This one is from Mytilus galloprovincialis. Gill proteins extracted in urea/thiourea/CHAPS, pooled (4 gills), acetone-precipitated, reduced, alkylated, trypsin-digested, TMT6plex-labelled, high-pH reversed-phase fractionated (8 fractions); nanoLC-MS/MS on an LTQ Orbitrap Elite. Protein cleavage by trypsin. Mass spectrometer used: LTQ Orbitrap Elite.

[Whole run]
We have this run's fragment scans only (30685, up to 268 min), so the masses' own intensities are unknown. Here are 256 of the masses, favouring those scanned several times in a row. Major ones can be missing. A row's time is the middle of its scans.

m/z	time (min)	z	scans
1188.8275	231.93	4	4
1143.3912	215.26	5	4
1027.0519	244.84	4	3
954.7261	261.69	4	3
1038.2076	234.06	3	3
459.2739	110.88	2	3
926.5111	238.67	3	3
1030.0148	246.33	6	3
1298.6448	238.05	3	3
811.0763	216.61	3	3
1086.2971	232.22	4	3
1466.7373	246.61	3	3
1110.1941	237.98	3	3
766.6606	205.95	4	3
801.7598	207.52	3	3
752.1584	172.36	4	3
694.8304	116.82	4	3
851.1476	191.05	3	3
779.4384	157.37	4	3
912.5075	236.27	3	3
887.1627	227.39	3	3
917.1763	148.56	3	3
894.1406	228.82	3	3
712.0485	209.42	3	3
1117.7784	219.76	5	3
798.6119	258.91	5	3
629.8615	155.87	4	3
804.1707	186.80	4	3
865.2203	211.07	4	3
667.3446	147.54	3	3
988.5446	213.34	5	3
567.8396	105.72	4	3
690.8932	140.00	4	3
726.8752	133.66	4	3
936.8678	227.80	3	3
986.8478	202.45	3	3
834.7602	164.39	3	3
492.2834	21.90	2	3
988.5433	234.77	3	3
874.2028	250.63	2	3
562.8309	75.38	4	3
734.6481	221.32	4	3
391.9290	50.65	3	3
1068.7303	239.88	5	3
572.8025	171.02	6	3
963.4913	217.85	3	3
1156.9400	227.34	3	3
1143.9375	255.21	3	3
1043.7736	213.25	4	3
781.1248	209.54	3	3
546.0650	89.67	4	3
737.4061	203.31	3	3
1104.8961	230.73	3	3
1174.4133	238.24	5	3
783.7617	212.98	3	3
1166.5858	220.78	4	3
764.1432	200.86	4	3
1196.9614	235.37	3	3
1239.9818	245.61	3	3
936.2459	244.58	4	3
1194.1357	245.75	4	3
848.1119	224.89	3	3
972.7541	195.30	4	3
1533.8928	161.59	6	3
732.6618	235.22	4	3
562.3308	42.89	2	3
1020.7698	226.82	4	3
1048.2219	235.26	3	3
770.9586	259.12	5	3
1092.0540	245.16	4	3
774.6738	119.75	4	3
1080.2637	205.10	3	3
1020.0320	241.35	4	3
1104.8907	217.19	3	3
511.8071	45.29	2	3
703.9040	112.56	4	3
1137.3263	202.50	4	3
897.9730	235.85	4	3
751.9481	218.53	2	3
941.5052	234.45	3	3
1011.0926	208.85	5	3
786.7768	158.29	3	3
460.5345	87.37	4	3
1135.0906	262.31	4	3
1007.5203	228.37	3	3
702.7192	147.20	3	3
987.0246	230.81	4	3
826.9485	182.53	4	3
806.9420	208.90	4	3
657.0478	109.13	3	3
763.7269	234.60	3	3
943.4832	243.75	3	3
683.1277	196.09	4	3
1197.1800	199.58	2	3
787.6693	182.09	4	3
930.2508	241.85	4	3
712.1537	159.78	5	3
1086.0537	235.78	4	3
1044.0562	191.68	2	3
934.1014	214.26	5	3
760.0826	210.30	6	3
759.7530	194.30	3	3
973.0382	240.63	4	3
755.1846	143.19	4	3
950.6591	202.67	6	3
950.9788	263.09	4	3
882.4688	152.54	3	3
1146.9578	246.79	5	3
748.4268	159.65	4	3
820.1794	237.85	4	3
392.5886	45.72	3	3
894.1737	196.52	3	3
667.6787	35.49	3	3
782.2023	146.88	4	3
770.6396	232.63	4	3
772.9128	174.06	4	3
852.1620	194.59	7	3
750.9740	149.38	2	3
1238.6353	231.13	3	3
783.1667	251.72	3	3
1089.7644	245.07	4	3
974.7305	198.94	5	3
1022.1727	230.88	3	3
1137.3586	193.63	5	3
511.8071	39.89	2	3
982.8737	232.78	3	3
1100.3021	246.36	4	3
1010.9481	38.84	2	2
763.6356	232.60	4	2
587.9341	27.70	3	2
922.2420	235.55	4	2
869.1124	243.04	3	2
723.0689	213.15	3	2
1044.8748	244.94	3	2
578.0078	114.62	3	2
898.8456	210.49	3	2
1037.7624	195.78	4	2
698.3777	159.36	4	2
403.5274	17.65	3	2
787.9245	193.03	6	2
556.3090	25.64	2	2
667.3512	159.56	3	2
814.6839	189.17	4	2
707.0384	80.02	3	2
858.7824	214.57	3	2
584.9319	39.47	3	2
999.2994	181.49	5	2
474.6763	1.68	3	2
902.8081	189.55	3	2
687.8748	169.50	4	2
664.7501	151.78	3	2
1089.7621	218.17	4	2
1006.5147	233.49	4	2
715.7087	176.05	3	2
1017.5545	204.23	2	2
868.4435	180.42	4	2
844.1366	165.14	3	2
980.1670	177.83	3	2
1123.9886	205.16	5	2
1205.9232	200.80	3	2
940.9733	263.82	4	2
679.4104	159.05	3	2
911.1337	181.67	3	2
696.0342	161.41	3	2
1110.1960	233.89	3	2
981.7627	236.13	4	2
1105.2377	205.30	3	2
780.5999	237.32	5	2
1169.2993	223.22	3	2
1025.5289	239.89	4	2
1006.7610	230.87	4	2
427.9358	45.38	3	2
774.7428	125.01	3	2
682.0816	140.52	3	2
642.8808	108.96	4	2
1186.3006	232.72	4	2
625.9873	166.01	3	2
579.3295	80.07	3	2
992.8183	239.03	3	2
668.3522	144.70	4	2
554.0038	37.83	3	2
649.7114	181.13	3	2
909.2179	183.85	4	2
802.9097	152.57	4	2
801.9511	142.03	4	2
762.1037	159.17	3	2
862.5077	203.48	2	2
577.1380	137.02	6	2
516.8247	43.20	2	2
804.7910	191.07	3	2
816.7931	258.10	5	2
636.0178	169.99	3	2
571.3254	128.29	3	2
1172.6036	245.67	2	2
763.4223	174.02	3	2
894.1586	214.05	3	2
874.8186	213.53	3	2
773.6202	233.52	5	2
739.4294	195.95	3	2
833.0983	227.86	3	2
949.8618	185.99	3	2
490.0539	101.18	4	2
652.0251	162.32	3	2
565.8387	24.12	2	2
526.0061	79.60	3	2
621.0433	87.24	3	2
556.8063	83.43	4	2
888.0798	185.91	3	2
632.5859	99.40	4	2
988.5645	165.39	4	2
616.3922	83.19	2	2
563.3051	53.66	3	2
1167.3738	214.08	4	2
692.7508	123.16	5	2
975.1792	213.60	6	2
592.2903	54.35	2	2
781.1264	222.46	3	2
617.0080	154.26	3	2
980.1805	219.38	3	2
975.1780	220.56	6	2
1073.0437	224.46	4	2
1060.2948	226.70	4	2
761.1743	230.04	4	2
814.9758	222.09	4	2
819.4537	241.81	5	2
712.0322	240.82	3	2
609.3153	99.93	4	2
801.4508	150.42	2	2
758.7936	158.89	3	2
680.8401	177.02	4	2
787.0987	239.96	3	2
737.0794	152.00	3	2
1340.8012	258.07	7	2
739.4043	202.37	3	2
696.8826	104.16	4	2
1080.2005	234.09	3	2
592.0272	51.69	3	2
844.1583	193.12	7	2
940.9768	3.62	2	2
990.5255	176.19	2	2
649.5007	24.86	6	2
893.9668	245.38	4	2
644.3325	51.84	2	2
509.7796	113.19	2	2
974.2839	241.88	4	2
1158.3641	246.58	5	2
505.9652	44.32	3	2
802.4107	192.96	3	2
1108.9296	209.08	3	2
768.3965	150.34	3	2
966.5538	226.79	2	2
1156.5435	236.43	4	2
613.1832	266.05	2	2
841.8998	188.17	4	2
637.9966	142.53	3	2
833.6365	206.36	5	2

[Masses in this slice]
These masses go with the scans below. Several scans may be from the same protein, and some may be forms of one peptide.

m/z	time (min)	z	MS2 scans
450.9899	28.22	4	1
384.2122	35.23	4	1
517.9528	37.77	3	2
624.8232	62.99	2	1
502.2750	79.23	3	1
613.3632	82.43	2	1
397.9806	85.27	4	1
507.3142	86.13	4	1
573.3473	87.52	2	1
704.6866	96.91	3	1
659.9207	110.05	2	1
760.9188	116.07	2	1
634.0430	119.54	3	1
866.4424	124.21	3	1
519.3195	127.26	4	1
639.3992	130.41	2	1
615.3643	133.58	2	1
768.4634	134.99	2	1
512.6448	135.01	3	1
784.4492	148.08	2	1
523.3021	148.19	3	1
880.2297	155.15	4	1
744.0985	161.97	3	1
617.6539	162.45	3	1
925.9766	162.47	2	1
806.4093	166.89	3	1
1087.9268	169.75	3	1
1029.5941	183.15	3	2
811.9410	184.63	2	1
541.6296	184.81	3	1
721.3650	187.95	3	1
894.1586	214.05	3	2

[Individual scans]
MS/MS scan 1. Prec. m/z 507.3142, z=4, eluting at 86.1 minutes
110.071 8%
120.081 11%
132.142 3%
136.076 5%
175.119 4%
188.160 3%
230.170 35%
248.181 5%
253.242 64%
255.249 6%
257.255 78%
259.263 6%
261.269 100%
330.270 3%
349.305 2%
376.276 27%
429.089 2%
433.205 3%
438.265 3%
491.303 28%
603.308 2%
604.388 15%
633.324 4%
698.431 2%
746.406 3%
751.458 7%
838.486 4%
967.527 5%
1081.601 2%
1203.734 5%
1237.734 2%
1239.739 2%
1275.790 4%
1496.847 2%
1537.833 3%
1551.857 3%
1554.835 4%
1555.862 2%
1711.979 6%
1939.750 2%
ID: [TMT6plex]-K[TMT6plex]K[TMT6plex]DESFLDK[TMT6plex] (99%)
Protein: Parvin (MGAL_10B016136, A0A8B6E2B2)
What each peak is:
376.276,y1
491.303,y2
604.388,y3
751.458,y4
838.486,y5
967.527,y6
1275.790,b5
120.081,imm F
230.170,cleaved tag

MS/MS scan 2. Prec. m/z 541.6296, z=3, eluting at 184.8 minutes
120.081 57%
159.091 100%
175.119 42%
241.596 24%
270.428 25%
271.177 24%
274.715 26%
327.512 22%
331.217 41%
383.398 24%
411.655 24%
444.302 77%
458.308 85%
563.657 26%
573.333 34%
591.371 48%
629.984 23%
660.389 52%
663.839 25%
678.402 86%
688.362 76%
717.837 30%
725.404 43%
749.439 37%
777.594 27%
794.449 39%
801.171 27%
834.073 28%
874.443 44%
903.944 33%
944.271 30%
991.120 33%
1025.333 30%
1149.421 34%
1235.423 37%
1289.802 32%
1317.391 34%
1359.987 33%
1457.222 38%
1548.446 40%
ID: [TMT6plex]-TIFSAWDDGIIR (99%)
Protein: Cilia- and flagella-associated protein 52 (MGAL_10B001366, A0A8B6F1U6)
What each peak is:
175.119,y1
458.308,y4
573.333,y5
688.362,y6
874.443,y7
331.217,b1
444.302,b2
591.371,b3
678.402,b4
749.439,b5
271.177,y2-NH3
660.389,b4-H2O
120.081,imm F
159.091,imm W

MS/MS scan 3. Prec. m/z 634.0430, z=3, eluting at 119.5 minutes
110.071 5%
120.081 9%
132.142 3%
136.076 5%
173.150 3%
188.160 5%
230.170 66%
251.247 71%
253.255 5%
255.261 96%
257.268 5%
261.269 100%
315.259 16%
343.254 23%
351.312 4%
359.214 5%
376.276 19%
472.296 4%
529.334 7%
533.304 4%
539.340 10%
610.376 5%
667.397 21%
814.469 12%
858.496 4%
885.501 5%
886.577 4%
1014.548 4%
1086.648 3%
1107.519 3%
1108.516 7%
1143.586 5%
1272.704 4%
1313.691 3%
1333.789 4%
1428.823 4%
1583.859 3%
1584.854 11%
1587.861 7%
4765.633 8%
ID: [TMT6plex]-K[TMT6plex]GIEEAFGAYK[TMT6plex] (99%)
Protein: IF rod domain-containing protein (MGAL_10B045472, A0A8B6FYZ0)
What each peak is:
376.276,y1
539.340,y2
610.376,y3
667.397,y4
814.469,y5
885.501,y6
1014.548,y7
1143.586,y8
1313.691,y10
886.577,b4
1086.648,b6
120.081,imm F
136.076,imm Y
230.170,cleaved tag

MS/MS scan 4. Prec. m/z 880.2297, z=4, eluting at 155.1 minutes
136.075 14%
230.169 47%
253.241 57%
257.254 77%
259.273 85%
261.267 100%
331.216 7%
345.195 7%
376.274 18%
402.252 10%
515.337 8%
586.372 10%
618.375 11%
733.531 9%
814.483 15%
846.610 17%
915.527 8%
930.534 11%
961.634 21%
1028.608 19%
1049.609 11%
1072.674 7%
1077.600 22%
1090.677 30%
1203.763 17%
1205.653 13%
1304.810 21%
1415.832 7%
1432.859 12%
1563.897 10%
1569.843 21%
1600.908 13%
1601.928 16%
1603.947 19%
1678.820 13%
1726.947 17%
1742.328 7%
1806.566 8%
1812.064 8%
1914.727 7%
ID: [TMT6plex]-DK[TMT6plex]NNFQQQC[Carbamidomethyl]GIYMQTIEDLK[TMT6plex]K[TMT6plex] (99%)
Protein: IF rod domain-containing protein (MGAL_10B045472, A0A8B6FYZ0)
What each peak is:
376.274,y1
733.531,y2
846.610,y3
961.634,y4
1090.677,y5
1203.763,y6
1304.810,y7
1432.859,y8
1563.897,y9
1726.947,y10
345.195,b1
930.534,b4
1077.600,b5
1205.653,b6
1678.820,b10
1072.674,y5-H2O
1415.832,y8-NH3
1049.609,a5
136.075,imm Y
230.169,cleaved tag
Likely interfering peptide: [TMT6plex]-TAIAIDTIINQK[TMT6plex], charge 2, m/z 880.04; its peaks: b2 402.252, b3 515.337, b4 586.372, y3 618.375, b6 814.483, b7 915.527, b8 1028.608

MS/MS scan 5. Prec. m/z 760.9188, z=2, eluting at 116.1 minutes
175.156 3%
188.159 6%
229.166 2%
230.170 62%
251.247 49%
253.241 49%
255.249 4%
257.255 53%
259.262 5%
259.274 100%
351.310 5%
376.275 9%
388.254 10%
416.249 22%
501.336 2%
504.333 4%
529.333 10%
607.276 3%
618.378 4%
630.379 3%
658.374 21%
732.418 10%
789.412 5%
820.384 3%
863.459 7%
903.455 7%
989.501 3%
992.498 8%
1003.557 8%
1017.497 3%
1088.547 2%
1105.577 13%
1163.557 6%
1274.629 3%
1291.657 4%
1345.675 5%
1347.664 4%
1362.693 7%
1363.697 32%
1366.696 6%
ID: [TMT6plex]-WIEMNNQK[TMT6plex] (99%)
Protein: phenylalanine--tRNA ligase (MGAL_10B027960, A0A8B6EBF2)
What each peak is:
376.275,y1
504.333,y2
618.378,y3
732.418,y4
863.459,y5
992.498,y6
1105.577,y7
416.249,b1
529.333,b2
658.374,b3
789.412,b4
903.455,b5
1017.497,b6
1088.547,y7-NH3
388.254,a1
501.336,a2
630.379,a3
989.501,a6
230.170,cleaved tag

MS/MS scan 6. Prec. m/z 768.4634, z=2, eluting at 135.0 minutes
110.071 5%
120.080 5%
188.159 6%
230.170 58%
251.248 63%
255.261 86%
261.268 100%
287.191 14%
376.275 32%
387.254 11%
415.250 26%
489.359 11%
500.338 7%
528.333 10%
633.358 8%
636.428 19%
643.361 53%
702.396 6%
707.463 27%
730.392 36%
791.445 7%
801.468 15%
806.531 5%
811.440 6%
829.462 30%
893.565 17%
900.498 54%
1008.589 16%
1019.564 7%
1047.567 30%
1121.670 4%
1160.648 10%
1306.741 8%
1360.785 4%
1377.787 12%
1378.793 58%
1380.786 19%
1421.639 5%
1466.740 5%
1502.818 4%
ID: [TMT6plex]-GQIDSVAFIK[TMT6plex] (99%)
Protein: IF rod domain-containing protein (MGAL_10B045472, A0A8B6FYZ0)
What each peak is:
376.275,y1
489.359,y2
636.428,y3
707.463,y4
806.531,y5
893.565,y6
1008.589,y7
1121.670,y8
287.191,b1
415.250,b2
528.333,b3
643.361,b4
730.392,b5
829.462,b6
900.498,b7
1047.567,b8
1160.648,b9
387.254,a2
500.338,a3
702.396,a5
801.468,a6
1019.564,a8
120.080,imm F
230.170,cleaved tag

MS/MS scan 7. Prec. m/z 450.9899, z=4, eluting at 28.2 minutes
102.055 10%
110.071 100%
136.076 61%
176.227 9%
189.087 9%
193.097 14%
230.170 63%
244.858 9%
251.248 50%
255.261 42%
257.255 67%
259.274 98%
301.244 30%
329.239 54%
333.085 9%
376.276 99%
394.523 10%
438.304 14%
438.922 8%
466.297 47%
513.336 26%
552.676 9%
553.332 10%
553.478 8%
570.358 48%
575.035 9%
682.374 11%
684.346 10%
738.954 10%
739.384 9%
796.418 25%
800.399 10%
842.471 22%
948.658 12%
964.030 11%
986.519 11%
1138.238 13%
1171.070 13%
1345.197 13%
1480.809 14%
ID: [TMT6plex]-VHSQ[Deamidated]GGYGSQGHK[TMT6plex] (98%)
Protein: phenylalanine--tRNA ligase (MGAL_10B027960, A0A8B6EBF2)
What each peak is:
376.276,y1
513.336,y2
570.358,y3
842.471,y6
329.239,b1
466.297,b2
553.332,b3
682.374,b4
796.418,b6
301.244,a1
438.304,a2
110.071,imm H
136.076,imm Y
230.170,cleaved tag

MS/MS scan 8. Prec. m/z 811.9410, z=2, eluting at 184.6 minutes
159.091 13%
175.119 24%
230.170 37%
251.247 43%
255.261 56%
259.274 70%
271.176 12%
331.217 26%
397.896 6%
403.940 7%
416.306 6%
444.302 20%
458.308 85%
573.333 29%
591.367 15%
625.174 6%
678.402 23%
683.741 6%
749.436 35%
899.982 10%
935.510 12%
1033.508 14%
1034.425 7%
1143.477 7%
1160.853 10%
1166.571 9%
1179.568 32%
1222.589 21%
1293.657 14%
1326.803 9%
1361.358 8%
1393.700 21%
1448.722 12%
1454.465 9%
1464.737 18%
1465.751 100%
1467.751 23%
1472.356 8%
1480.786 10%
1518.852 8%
The same neutral mass as scan 2, at another charge and at about the same time. Recurring here: scan 2's b1, b2, b3, b4, b5, y1, y4 and y5.
ID: [TMT6plex]-TIFSAWDDGIIR (99%)
Protein: Cilia- and flagella-associated protein 52 (MGAL_10B001366, A0A8B6F1U6)
What each peak is:
175.119,y1
458.308,y4
573.333,y5
1179.568,y10
331.217,b1
444.302,b2
591.367,b3
678.402,b4
749.436,b5
935.510,b6
1222.589,b9
271.176,y2-NH3
416.306,a2
159.091,imm W
230.170,cleaved tag

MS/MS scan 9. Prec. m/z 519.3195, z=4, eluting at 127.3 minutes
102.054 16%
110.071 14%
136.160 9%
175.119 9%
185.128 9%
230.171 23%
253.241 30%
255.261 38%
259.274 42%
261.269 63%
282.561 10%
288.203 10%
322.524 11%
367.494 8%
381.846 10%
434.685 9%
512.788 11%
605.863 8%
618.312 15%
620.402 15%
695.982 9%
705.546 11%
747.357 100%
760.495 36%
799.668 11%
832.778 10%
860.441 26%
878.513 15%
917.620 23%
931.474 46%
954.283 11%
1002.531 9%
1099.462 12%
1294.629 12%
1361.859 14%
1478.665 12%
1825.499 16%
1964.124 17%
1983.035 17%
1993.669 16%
ID: [TMT6plex]-VC[Carbamidomethyl]EEIAILPSK[TMT6plex]K[TMT6plex] (90%)
Protein: Small ribosomal subunit protein eS17 (MGAL_10B054150, A0A8B6CSI5)
What each peak is:
917.620,y4
618.312,b3
747.357,b4
860.441,b5
931.474,b6
102.054,imm E
230.171,cleaved tag

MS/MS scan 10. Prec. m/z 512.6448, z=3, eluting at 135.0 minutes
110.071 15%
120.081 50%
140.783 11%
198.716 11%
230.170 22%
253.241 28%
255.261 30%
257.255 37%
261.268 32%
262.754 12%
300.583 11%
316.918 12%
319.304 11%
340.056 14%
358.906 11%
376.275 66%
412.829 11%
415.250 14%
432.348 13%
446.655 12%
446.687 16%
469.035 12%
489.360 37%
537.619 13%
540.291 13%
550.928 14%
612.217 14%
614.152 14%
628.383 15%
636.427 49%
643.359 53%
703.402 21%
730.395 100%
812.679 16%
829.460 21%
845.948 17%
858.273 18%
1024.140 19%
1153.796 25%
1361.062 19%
Same neutral mass as scan 6, in a different charge state and at about the same time. The peaks in common include scan 6's b2, b4, b5, b6, y1, y2 and y3.
ID: [TMT6plex]-GQIDSVAFIK[TMT6plex] (99%)
Protein: IF rod domain-containing protein (MGAL_10B045472, A0A8B6FYZ0)
What each peak is:
376.275,y1
489.360,y2
636.427,y3
415.250,b2
643.359,b4
730.395,b5
829.460,b6
120.081,imm F
230.170,cleaved tag

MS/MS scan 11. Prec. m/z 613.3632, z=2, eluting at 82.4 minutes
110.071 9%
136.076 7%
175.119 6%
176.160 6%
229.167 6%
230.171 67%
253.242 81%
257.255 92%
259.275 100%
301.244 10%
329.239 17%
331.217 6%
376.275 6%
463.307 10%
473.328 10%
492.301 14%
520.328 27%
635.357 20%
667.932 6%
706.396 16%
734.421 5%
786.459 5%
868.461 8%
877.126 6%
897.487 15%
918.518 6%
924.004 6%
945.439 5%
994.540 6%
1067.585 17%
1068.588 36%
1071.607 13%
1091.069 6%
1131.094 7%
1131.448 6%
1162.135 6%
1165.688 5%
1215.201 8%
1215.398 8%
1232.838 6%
ID: [TMT6plex]-VYVN[Deamidated]GSK[TMT6plex] (99%)
Protein: Galectin 1 (A0A0C5Q4E5)
What each peak is:
376.275,y1
463.307,y2
520.328,y3
635.357,y4
734.421,y5
897.487,y6
329.239,b1
492.301,b2
706.396,b4
301.244,a1
136.076,imm Y
230.171,cleaved tag

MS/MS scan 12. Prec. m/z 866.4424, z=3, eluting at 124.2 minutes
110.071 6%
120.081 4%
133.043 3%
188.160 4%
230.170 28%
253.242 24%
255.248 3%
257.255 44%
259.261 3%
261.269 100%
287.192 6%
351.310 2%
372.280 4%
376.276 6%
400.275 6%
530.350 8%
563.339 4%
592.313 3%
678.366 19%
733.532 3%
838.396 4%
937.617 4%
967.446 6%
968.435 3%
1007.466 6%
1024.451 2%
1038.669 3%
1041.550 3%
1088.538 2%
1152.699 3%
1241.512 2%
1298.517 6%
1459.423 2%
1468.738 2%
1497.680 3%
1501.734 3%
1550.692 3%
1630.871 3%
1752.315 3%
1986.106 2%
ID: [TMT6plex]-GLYDC[Carbamidomethyl]EGC[Carbamidomethyl]GGFNTGFK[TMT6plex]K[TMT6plex] (99%)
Protein: Phospholipase A2 (MGAL_10B092306A, A0A8B6BLZ3)
What each peak is:
376.276,y1
733.532,y2
937.617,y4
1038.669,y5
1630.871,y11
287.192,b1
400.275,b2
563.339,b3
678.366,b4
838.396,b5
967.446,b6
1024.451,b7
1241.512,b9
372.280,a2
120.081,imm F
133.043,imm C(cam)
230.170,cleaved tag

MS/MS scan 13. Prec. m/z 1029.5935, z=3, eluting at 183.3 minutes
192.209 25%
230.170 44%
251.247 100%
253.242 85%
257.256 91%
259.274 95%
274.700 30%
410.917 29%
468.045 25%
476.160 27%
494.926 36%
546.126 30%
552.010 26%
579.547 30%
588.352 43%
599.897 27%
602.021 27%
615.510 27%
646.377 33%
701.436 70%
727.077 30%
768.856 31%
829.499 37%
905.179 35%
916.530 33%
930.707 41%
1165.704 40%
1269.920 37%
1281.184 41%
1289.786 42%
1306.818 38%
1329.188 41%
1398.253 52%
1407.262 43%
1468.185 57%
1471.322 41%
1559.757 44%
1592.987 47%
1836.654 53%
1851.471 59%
ID: [TMT6plex]-SISALQSQLQGDAGVIGK[TMT6plex]LEQEK[TMT6plex] (60%)
Protein: IF rod domain-containing protein (MGAL_10B045472, A0A8B6FYZ0), if the peptide is right
What each peak is:
1289.786,y7
588.352,b4
701.436,b5
829.499,b6
916.530,b7
230.170,cleaved tag

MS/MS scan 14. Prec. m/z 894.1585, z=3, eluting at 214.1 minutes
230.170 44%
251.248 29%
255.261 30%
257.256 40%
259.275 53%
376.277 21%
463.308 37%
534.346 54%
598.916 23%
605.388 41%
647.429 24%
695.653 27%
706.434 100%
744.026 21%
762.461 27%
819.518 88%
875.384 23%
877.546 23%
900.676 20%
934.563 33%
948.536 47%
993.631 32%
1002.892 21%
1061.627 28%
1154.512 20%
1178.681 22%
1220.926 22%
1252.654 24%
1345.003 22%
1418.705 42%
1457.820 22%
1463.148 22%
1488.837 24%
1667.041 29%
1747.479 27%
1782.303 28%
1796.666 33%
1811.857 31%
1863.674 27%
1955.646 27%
ID: [TMT6plex]-YLVTLGGQDDGSVVVWDLASK[TMT6plex] (99%)
Protein: Cilia- and flagella-associated protein 52 (MGAL_10B001366, A0A8B6F1U6)
What each peak is:
376.277,y1
463.308,y2
534.346,y3
647.429,y4
762.461,y5
948.536,y6
605.388,b3
706.434,b4
819.518,b5
1061.627,b8
1418.705,b12-NH3
230.170,cleaved tag

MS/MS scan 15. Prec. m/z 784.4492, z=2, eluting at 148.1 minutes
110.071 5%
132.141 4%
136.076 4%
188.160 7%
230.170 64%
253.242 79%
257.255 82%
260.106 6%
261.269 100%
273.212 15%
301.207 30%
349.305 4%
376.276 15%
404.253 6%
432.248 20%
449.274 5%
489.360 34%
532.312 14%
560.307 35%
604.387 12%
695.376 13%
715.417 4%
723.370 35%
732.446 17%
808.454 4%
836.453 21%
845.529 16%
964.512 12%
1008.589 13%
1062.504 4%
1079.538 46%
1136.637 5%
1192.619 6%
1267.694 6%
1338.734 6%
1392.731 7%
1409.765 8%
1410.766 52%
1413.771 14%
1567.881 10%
ID: [TMT6plex]-AMQYLQDLK[TMT6plex] (99%)
Protein: Actin-modulator (MGAL_10B092197A, A0A8B6E885)
What each peak is:
376.276,y1
489.360,y2
604.387,y3
732.446,y4
845.529,y5
1008.589,y6
1267.694,y8
301.207,b1
432.248,b2
560.307,b3
723.370,b4
836.453,b5
964.512,b6
1079.538,b7
1192.619,b8
715.417,y4-NH3
1062.504,b7-NH3
273.212,a1
404.253,a2
532.312,a3
695.376,a4
808.454,a5
260.106,MQ internal
136.076,imm Y
230.170,cleaved tag

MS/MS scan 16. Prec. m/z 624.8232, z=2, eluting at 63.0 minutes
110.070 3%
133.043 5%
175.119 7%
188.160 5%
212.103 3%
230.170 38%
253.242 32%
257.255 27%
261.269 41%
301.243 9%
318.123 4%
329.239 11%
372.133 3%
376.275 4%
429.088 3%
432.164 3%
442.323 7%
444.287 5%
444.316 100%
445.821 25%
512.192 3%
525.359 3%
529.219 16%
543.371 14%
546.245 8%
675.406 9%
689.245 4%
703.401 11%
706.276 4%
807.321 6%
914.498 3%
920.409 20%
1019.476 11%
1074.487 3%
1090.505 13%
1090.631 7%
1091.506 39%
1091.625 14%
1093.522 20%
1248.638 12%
ID: [TMT6plex]-VLTC[Carbamidomethyl]PNC[Carbamidomethyl]R (99%)
Protein: LITAF domain-containing protein (AM593_07435, A0A3L5TQQ4)
What each peak is:
175.119,y1
546.245,y4
706.276,y5
807.321,y6
920.409,y7
329.239,b1
442.323,b2
543.371,b3
703.401,b4
914.498,b6
318.123,y2-NH3
432.164,y3-NH3
529.219,y4-NH3
689.245,y5-NH3
525.359,b3-H2O
301.243,a1
675.406,a4
1248.638,parent
372.133,C[Carbamidomethyl]PN internal
133.043,imm C(cam)
230.170,cleaved tag

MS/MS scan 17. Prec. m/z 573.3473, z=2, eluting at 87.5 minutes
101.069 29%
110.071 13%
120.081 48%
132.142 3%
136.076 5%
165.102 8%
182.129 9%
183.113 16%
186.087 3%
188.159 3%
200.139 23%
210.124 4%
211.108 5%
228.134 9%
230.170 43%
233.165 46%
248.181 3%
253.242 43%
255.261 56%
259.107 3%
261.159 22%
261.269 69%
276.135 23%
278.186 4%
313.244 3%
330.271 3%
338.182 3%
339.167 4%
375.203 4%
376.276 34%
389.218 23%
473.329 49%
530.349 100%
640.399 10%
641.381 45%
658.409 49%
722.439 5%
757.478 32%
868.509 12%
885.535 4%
ID: LFQVQGPK[TMT6plex] (99%)
Protein: Cilia- and flagella-associated protein 52 (MGAL_10B001366, A0A8B6F1U6)
What each peak is:
376.276,y1
473.329,y2
530.349,y3
658.409,y4
757.478,y5
885.535,y6
261.159,b2
389.218,b3
640.399,y4-H2O
641.381,y4-NH3
868.509,y6-NH3
233.165,a2
186.087,QG internal
200.139,QV-CO internal
228.134,QV internal
276.135,FQ internal
375.203,FQV internal
120.081,imm F
230.170,cleaved tag

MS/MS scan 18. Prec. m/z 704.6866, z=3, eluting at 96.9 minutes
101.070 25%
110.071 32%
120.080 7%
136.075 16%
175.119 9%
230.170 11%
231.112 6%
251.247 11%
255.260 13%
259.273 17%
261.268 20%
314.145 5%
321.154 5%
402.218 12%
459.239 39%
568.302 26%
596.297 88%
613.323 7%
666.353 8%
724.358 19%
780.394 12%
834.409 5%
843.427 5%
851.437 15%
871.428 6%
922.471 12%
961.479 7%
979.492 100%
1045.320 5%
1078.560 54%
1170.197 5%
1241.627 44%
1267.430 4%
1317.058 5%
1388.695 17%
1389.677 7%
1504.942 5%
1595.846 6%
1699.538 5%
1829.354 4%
ID: [TMT6plex]-GDGHQFYVGAANSQIYR (99%)
Protein: Cilia- and flagella-associated protein 52 (MGAL_10B001366, A0A8B6F1U6)
What each peak is:
175.119,y1
666.353,y5
780.394,y6
851.437,y7
922.471,y8
979.492,y9
1078.560,y10
1241.627,y11
1388.695,y12
402.218,b2
459.239,b3
596.297,b4
724.358,b5
871.428,b6
321.154,y2-NH3
834.409,y7-NH3
961.479,y9-H2O
568.302,a4
843.427,a6
314.145,GAAN internal
101.070,imm Q
110.071,imm H
120.080,imm F
136.075,imm Y
230.170,cleaved tag

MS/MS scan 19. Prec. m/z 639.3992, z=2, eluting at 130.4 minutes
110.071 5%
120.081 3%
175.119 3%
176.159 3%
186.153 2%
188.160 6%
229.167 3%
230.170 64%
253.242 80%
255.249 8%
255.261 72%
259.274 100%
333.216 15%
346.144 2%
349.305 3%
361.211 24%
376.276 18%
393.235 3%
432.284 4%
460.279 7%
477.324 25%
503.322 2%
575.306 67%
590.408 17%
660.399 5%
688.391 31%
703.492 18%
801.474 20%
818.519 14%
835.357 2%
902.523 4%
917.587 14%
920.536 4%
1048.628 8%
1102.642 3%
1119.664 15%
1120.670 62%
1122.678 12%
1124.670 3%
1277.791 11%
ID: [TMT6plex]-MVDIITK[TMT6plex] (99%)
Protein: Small ribosomal subunit protein eS1 (MGAL_10B057105, A0A8B6CX88)
What each peak is:
376.276,y1
477.324,y2
590.408,y3
703.492,y4
818.519,y5
917.587,y6
361.211,b1
460.279,b2
575.306,b3
688.391,b4
801.474,b5
902.523,b6
333.216,a1
432.284,a2
660.399,a4
1277.791,parent
230.170,cleaved tag

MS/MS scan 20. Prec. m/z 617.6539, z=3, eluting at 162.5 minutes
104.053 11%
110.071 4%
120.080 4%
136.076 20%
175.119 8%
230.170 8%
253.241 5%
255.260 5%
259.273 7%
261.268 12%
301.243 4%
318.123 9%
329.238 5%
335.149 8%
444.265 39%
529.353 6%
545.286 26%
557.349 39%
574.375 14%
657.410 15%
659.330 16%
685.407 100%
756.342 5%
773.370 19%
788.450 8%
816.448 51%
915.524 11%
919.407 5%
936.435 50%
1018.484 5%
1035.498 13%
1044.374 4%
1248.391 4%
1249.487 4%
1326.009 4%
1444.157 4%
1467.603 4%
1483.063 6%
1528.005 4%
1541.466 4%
ID: [TMT6plex]-VDLQMVYNNPLC[Carbamidomethyl]R (99%)
Protein: phenylalanine--tRNA ligase (MGAL_10B027960, A0A8B6EBF2)
What each peak is:
175.119,y1
335.149,y2
545.286,y4
659.330,y5
773.370,y6
936.435,y7
1035.498,y8
329.238,b1
444.265,b2
557.349,b3
685.407,b4
816.448,b5
915.524,b6
318.123,y2-NH3
756.342,y6-NH3
919.407,y7-NH3
1018.484,y8-NH3
301.243,a1
529.353,a3
657.410,a4
788.450,a5
104.053,imm M
136.076,imm Y
230.170,cleaved tag

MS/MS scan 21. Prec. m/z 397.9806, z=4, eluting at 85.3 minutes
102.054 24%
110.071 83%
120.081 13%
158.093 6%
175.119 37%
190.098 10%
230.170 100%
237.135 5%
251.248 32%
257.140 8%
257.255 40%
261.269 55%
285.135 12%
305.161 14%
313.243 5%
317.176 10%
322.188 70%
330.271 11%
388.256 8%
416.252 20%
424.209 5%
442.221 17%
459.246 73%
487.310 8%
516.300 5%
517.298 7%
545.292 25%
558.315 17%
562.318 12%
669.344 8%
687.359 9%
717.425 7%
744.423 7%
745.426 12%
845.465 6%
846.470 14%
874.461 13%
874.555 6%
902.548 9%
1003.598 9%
ID: [TMT6plex]-WEK[TMT6plex]EVHFR (99%)
Protein: IF rod domain-containing protein (MGAL_10B045472, A0A8B6FYZ0)
What each peak is:
175.119,y1
322.188,y2
459.246,y3
558.315,y4
687.359,y5
416.252,b1
545.292,b2
902.548,b3
516.300,b4^2
158.093,y1-NH3
305.161,y2-NH3
442.221,y3-NH3
669.344,y5-H2O
388.256,a1
517.298,a2
874.555,a3
237.135,VH internal
257.140,HF-CO internal
285.135,HF internal
487.310,EK[TMT6plex] internal
102.054,imm E
110.071,imm H
120.081,imm F
230.170,cleaved tag

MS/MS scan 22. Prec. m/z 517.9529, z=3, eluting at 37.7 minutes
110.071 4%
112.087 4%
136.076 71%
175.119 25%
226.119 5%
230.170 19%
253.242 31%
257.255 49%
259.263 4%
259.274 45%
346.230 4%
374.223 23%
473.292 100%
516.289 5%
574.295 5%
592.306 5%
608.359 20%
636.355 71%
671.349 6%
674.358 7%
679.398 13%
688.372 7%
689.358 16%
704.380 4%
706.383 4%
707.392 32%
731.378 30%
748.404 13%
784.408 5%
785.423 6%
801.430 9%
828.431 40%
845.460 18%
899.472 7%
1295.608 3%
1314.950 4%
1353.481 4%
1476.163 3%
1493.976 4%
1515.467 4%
ID: [TMT6plex]-GSVYAPGGTTTRR (99%)
Protein: IF rod domain-containing protein (MGAL_10B045472, A0A8B6FYZ0)
What each peak is:
175.119,y1
748.404,y7
845.460,y8
374.223,b2
473.292,b3
636.355,b4
707.392,b5
516.289,y4-NH3
674.358,y6-NH3
731.378,y7-NH3
828.431,y8-NH3
899.472,y9-NH3
346.230,a2
608.359,a4
679.398,a5
226.119,APG internal
112.087,imm R-NH3
136.076,imm Y
230.170,cleaved tag

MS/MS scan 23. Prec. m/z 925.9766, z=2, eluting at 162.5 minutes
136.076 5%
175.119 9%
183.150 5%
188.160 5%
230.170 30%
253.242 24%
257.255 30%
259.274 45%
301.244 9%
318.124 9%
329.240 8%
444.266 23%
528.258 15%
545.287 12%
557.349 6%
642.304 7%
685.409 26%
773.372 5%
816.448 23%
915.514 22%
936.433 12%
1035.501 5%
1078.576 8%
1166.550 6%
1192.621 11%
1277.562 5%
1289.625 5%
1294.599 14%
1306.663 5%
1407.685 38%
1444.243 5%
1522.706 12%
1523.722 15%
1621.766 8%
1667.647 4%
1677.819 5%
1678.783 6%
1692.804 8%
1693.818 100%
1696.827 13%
Same neutral mass as scan 20, at another charge and at about the same time. The peaks in common include scan 20's b4, b5, b6, y1, y4, y6, y7 and y8.
ID: [TMT6plex]-VDLQMVYNNPLC[Carbamidomethyl]R (99%)
Protein: phenylalanine--tRNA ligase (MGAL_10B027960, A0A8B6EBF2)
What each peak is:
175.119,y1
545.287,y4
773.372,y6
936.433,y7
1035.501,y8
1166.550,y9
1294.599,y10
1407.685,y11
1522.706,y12
329.240,b1
444.266,b2
557.349,b3
685.409,b4
816.448,b5
915.514,b6
1078.576,b7
1192.621,b8
1306.663,b9
318.124,y2-NH3
528.258,y4-NH3
642.304,y5-NH3
1277.562,y10-NH3
1289.625,b9-NH3
301.244,a1
136.076,imm Y
230.170,cleaved tag

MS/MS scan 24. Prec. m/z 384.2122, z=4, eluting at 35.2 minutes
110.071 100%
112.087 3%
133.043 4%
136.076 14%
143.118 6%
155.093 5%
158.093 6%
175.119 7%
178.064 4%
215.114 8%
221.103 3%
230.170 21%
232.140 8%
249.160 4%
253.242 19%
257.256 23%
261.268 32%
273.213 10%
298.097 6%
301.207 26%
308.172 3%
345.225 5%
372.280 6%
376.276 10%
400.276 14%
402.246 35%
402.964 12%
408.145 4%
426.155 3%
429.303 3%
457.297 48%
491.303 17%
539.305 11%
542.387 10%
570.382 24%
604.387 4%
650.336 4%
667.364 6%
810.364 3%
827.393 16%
ID: [TMT6plex]-AVGIHC[Carbamidomethyl]QHGIGR (99%)
Protein: Dual specificity protein phosphatase 23 (MGAL_10B032338, A0A8B6BZY5)
What each peak is:
175.119,y1
232.140,y2
345.225,y3
402.246,y4
539.305,y5
667.364,y6
827.393,y7
301.207,b1
400.276,b2
457.297,b3
570.382,b4
158.093,y1-NH3
215.114,y2-NH3
650.336,y6-NH3
810.364,y7-NH3
273.213,a1
372.280,a2
429.303,a3
542.387,a4
298.097,HC[Carbamidomethyl] internal
308.172,GIH internal
426.155,HC[Carbamidomethyl]Q internal
110.071,imm H
112.087,imm R-NH3
133.043,imm C(cam)
230.170,cleaved tag

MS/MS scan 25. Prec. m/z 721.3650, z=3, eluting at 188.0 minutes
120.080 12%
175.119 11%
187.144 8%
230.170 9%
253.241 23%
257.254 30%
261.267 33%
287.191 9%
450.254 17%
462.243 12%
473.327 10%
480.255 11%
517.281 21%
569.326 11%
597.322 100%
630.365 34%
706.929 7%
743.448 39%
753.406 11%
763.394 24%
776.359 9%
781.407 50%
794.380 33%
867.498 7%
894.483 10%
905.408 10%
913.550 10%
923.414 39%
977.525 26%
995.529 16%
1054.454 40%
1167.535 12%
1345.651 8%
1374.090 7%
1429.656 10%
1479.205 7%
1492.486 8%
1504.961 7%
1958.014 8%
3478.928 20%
ID: [TMT6plex]-GYFPSITLMEGGAETGFR (99%)
Protein: Actin-modulator (MGAL_10B092197A, A0A8B6E885)
What each peak is:
175.119,y1
480.255,y4
794.380,y8
923.414,y9
1054.454,y10
1167.535,y11
287.191,b1
450.254,b2
597.322,b3
781.407,b5
894.483,b6
995.529,b7
462.243,y4-H2O
776.359,y8-H2O
905.408,y9-H2O
763.394,b5-H2O
977.525,b7-H2O
569.326,a3
753.406,a5
120.080,imm F
230.170,cleaved tag

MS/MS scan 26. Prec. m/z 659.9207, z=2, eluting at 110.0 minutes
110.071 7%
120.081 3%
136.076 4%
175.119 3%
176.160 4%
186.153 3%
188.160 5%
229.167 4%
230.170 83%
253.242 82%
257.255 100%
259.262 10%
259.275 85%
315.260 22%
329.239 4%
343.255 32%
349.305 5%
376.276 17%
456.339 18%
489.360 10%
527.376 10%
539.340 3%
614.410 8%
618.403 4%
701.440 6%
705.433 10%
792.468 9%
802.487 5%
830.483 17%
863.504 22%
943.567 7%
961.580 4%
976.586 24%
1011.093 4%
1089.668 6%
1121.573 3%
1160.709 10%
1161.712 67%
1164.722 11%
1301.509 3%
ID: [TMT6plex]-IIASSELK[TMT6plex] (99%)
Protein: Uncharacterized protein (MGAL_10B076943, A0A8B6DNQ8)
What each peak is:
376.276,y1
489.360,y2
618.403,y3
705.433,y4
792.468,y5
863.504,y6
976.586,y7
343.255,b1
456.339,b2
527.376,b3
614.410,b4
701.440,b5
830.483,b6
943.567,b7
315.260,a1
802.487,a6
230.170,cleaved tag

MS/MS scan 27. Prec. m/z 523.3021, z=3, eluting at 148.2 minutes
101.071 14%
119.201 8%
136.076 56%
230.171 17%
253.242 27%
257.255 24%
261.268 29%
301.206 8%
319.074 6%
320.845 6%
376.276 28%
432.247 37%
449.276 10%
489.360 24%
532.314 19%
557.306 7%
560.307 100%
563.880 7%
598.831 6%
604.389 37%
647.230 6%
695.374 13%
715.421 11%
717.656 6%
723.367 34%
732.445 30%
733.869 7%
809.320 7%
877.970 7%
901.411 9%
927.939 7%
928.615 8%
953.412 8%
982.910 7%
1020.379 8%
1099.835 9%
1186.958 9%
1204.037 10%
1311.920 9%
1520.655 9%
Same neutral mass as scan 15, in a different charge state and at about the same time. Shared peaks include that scan's b1, b2, b3, b4, y1, y2, y3 and y4.
ID: [TMT6plex]-AMQYLQDLK[TMT6plex] (99%)
Protein: Actin-modulator (MGAL_10B092197A, A0A8B6E885)
What each peak is:
376.276,y1
489.360,y2
604.389,y3
732.445,y4
301.206,b1
432.247,b2
560.307,b3
723.367,b4
715.421,y4-NH3
532.314,a3
695.374,a4
101.071,imm Q
136.076,imm Y
230.171,cleaved tag

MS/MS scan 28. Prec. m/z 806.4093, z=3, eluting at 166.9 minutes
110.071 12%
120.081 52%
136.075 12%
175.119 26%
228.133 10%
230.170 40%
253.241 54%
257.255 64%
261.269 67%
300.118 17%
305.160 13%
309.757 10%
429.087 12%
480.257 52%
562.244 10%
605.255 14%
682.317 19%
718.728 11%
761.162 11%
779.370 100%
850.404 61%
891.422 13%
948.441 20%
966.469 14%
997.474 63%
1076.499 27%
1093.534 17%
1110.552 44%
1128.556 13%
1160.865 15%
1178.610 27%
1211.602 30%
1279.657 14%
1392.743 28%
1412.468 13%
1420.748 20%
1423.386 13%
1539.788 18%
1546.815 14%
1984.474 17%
ID: [TMT6plex]-MFRDEGQLTLFAPSDSAFR (99%)
Protein: Transforming growth factor-beta-induced protein (MGAL_10B071309, A0A8B6C1U1)
What each peak is:
175.119,y1
480.257,y4
682.317,y6
779.370,y7
850.404,y8
997.474,y9
1110.552,y10
1211.602,y11
1093.534,b7
1420.748,b10
305.160,y2-NH3
891.422,b5-NH3
948.441,b6-NH3
1076.499,b7-NH3
1392.743,a10
300.118,PSD internal
605.255,PSDSAF internal
120.081,imm F
230.170,cleaved tag

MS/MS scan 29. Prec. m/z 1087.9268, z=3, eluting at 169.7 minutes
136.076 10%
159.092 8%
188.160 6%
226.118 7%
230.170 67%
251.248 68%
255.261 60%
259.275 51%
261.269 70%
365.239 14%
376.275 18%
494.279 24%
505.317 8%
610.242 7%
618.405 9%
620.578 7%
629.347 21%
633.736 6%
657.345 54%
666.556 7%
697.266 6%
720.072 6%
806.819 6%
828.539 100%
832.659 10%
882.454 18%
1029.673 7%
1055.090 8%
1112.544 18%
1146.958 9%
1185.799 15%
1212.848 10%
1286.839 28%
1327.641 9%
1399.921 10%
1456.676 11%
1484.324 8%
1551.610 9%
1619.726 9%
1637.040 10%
ID: [TMT6plex]-YTYPQTESQEYGWITK[TMT6plex]PLIEK[TMT6plex] (99%)
Protein: Protein FAM183A (MGAL_10B083064, A0A8B6HMQ7)
What each peak is:
376.275,y1
505.317,y2
618.405,y3
828.539,y5
1185.799,y6
1286.839,y7
1399.921,y8
494.279,b2
657.345,b3
882.454,b5
1112.544,b7
1327.641,b9
1456.676,b10
1619.726,b11
365.239,a1
629.347,a3
226.118,PQ internal
136.076,imm Y
159.092,imm W
230.170,cleaved tag

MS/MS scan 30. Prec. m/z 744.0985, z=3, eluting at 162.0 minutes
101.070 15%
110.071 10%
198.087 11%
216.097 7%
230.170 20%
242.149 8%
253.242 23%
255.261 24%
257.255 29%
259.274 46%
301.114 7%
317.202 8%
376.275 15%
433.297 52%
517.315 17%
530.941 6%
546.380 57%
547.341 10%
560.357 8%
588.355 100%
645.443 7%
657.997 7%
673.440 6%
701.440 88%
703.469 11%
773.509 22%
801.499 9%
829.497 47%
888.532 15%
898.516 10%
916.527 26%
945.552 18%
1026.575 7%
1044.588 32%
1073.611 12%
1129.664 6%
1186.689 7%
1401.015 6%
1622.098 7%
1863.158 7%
ID: [TMT6plex]-SISALQSQLQGDAGVIGK[TMT6plex] (99%)
Protein: IF rod domain-containing protein (MGAL_10B045472, A0A8B6FYZ0)
What each peak is:
376.275,y1
433.297,y2
546.380,y3
645.443,y4
773.509,y6
888.532,y7
945.552,y8
1073.611,y9
1186.689,y10
317.202,b1
517.315,b3
588.355,b4
701.440,b5
829.497,b6
916.527,b7
1044.588,b8
898.516,b7-H2O
1026.575,b8-H2O
560.357,a4
673.440,a5
801.499,a6
198.087,QS-H2O internal
216.097,QS internal
242.149,LQ internal
301.114,QGD internal
101.070,imm Q
230.170,cleaved tag

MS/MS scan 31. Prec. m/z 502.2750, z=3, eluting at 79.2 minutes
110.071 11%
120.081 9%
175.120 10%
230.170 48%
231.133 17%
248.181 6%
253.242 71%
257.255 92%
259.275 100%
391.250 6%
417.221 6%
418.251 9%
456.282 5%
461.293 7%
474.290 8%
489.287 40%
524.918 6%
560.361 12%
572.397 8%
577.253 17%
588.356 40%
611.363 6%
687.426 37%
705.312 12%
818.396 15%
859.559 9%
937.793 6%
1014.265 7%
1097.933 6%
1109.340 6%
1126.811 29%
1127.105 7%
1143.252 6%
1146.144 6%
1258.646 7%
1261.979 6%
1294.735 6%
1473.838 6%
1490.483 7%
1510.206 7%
ID: [TMT6plex]-STAVVLQC[Carbamidomethyl]AGNR (99%)
Protein: Sulfite oxidase (MGAL_10B073929, A0A8B6CNQ4)
What each peak is:
175.120,y1
417.221,y4
577.253,y5
705.312,y6
818.396,y7
418.251,b2
489.287,b3
588.356,b4
687.426,b5
461.293,a3
560.361,a4
230.170,cleaved tag

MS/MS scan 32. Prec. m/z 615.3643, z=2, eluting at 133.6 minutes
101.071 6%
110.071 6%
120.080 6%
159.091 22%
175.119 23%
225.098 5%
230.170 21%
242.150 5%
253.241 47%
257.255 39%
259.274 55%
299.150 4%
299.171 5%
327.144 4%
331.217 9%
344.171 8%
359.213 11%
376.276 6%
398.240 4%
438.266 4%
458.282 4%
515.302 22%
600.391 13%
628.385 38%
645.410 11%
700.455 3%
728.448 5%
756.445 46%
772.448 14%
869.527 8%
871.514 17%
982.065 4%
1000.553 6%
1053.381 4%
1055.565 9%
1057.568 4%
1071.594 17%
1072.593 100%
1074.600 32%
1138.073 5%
ID: [TMT6plex]-EVGLQIWR (99%)
Protein: Actin-modulator (MGAL_10B092197A, A0A8B6E885)
What each peak is:
175.119,y1
772.448,y6
871.514,y7
359.213,b1
458.282,b2
515.302,b3
628.385,b4
756.445,b5
869.527,b6
344.171,y2-NH3
331.217,a1
600.391,a4
728.448,a5
299.171,GLQ internal
398.240,VGLQ internal
101.071,imm Q
159.091,imm W
230.170,cleaved tag

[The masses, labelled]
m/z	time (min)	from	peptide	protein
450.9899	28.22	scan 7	[TMT6plex]-VHSQ[Deamidated]GGYGSQGHK[TMT6plex]	phenylalanine--tRNA ligase (A0A8B6EBF2)
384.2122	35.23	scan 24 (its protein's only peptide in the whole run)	[TMT6plex]-AVGIHC[Carbamidomethyl]QHGIGR	Dual specificity protein phosphatase 23 (A0A8B6BZY5) (rests on one peptide)
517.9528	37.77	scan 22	[TMT6plex]-GSVYAPGGTTTRR	IF rod domain-containing protein (A0A8B6FYZ0)
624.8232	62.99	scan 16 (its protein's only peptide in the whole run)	[TMT6plex]-VLTC[Carbamidomethyl]PNC[Carbamidomethyl]R	LITAF domain-containing protein (A0A3L5TQQ4) (rests on one peptide)
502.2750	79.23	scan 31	[TMT6plex]-STAVVLQC[Carbamidomethyl]AGNR	Sulfite oxidase (A0A8B6CNQ4)
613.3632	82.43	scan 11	[TMT6plex]-VYVN[Deamidated]GSK[TMT6plex]	Galectin 1 (A0A0C5Q4E5)
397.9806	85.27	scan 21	[TMT6plex]-WEK[TMT6plex]EVHFR	IF rod domain-containing protein (A0A8B6FYZ0)
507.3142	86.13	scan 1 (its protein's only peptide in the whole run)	[TMT6plex]-K[TMT6plex]K[TMT6plex]DESFLDK[TMT6plex]	Parvin (A0A8B6E2B2) (rests on one peptide)
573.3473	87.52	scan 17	LFQVQGPK[TMT6plex]	Cilia- and flagella-associated protein 52 (A0A8B6F1U6)
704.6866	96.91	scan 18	[TMT6plex]-GDGHQFYVGAANSQIYR	Cilia- and flagella-associated protein 52 (A0A8B6F1U6)
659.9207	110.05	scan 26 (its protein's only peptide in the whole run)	[TMT6plex]-IIASSELK[TMT6plex]	Uncharacterized protein (A0A8B6DNQ8) (rests on one peptide)
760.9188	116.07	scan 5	[TMT6plex]-WIEMNNQK[TMT6plex]	phenylalanine--tRNA ligase (A0A8B6EBF2)
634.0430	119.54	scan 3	[TMT6plex]-K[TMT6plex]GIEEAFGAYK[TMT6plex]	IF rod domain-containing protein (A0A8B6FYZ0)
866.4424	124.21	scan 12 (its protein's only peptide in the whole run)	[TMT6plex]-GLYDC[Carbamidomethyl]EGC[Carbamidomethyl]GGFNTGFK[TMT6plex]K[TMT6plex]	Phospholipase A2 (A0A8B6BLZ3) (rests on one peptide)
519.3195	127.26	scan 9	[TMT6plex]-VC[Carbamidomethyl]EEIAILPSK[TMT6plex]K[TMT6plex]	Small ribosomal subunit protein eS17 (A0A8B6CSI5)
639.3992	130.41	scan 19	[TMT6plex]-MVDIITK[TMT6plex]	Small ribosomal subunit protein eS1 (A0A8B6CX88)
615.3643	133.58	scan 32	[TMT6plex]-EVGLQIWR	Actin-modulator (A0A8B6E885)
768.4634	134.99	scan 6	[TMT6plex]-GQIDSVAFIK[TMT6plex]	IF rod domain-containing protein (A0A8B6FYZ0)
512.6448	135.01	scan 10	[TMT6plex]-GQIDSVAFIK[TMT6plex]	IF rod domain-containing protein (A0A8B6FYZ0)
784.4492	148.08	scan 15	[TMT6plex]-AMQYLQDLK[TMT6plex]	Actin-modulator (A0A8B6E885)
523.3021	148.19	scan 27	[TMT6plex]-AMQYLQDLK[TMT6plex]	Actin-modulator (A0A8B6E885)
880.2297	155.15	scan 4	[TMT6plex]-DK[TMT6plex]NNFQQQC[Carbamidomethyl]GIYMQTIEDLK[TMT6plex]K[TMT6plex]	IF rod domain-containing protein (A0A8B6FYZ0)
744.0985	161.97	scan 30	[TMT6plex]-SISALQSQLQGDAGVIGK[TMT6plex]	IF rod domain-containing protein (A0A8B6FYZ0)
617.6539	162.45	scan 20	[TMT6plex]-VDLQMVYNNPLC[Carbamidomethyl]R	phenylalanine--tRNA ligase (A0A8B6EBF2)
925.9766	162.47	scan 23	[TMT6plex]-VDLQMVYNNPLC[Carbamidomethyl]R	phenylalanine--tRNA ligase (A0A8B6EBF2)
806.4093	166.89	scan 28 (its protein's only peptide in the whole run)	[TMT6plex]-MFRDEGQLTLFAPSDSAFR	Transforming growth factor-beta-induced protein (A0A8B6C1U1) (rests on one peptide)
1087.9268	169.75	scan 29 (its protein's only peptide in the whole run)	[TMT6plex]-YTYPQTESQEYGWITK[TMT6plex]PLIEK[TMT6plex]	Protein FAM183A (A0A8B6HMQ7) (rests on one peptide)
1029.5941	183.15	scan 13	[TMT6plex]-SISALQSQLQGDAGVIGK[TMT6plex]LEQEK[TMT6plex] (uncertain)	IF rod domain-containing protein (A0A8B6FYZ0), if the peptide is right
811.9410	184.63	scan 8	[TMT6plex]-TIFSAWDDGIIR	Cilia- and flagella-associated protein 52 (A0A8B6F1U6)
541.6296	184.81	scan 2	[TMT6plex]-TIFSAWDDGIIR	Cilia- and flagella-associated protein 52 (A0A8B6F1U6)
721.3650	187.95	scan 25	[TMT6plex]-GYFPSITLMEGGAETGFR	Actin-modulator (A0A8B6E885)
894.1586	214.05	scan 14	[TMT6plex]-YLVTLGGQDDGSVVVWDLASK[TMT6plex]	Cilia- and flagella-associated protein 52 (A0A8B6F1U6)

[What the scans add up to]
- Scans 2, 8, 14, 17 and 18: 4 peptides of Cilia- and flagella-associated protein 52 (MGAL_10B001366, A0A8B6F1U6). These scans cover residues 123-143, 238-245, 315-331 and 430-441 of its 677 residues.
- Scans 3, 4, 6, 10, 21, 22 and 30: 6 peptides of IF rod domain-containing protein (MGAL_10B045472, A0A8B6FYZ0). These scans cover residues 128-137, 170-190, 254-272, 346-363 and 502-514 of its 519 residues. Scan 13 may belong here too.
- Scans 5, 7, 20 and 23: 3 peptides of phenylalanine--tRNA ligase (MGAL_10B027960, A0A8B6EBF2). These scans cover residues 111-118, 295-307 and 478-490 of its 496 residues.
- Scans 15, 25, 27 and 32: 3 peptides of Actin-modulator (MGAL_10B092197A, A0A8B6E885). These scans cover residues 45-52, 140-157 and 220-228 of its 368 residues.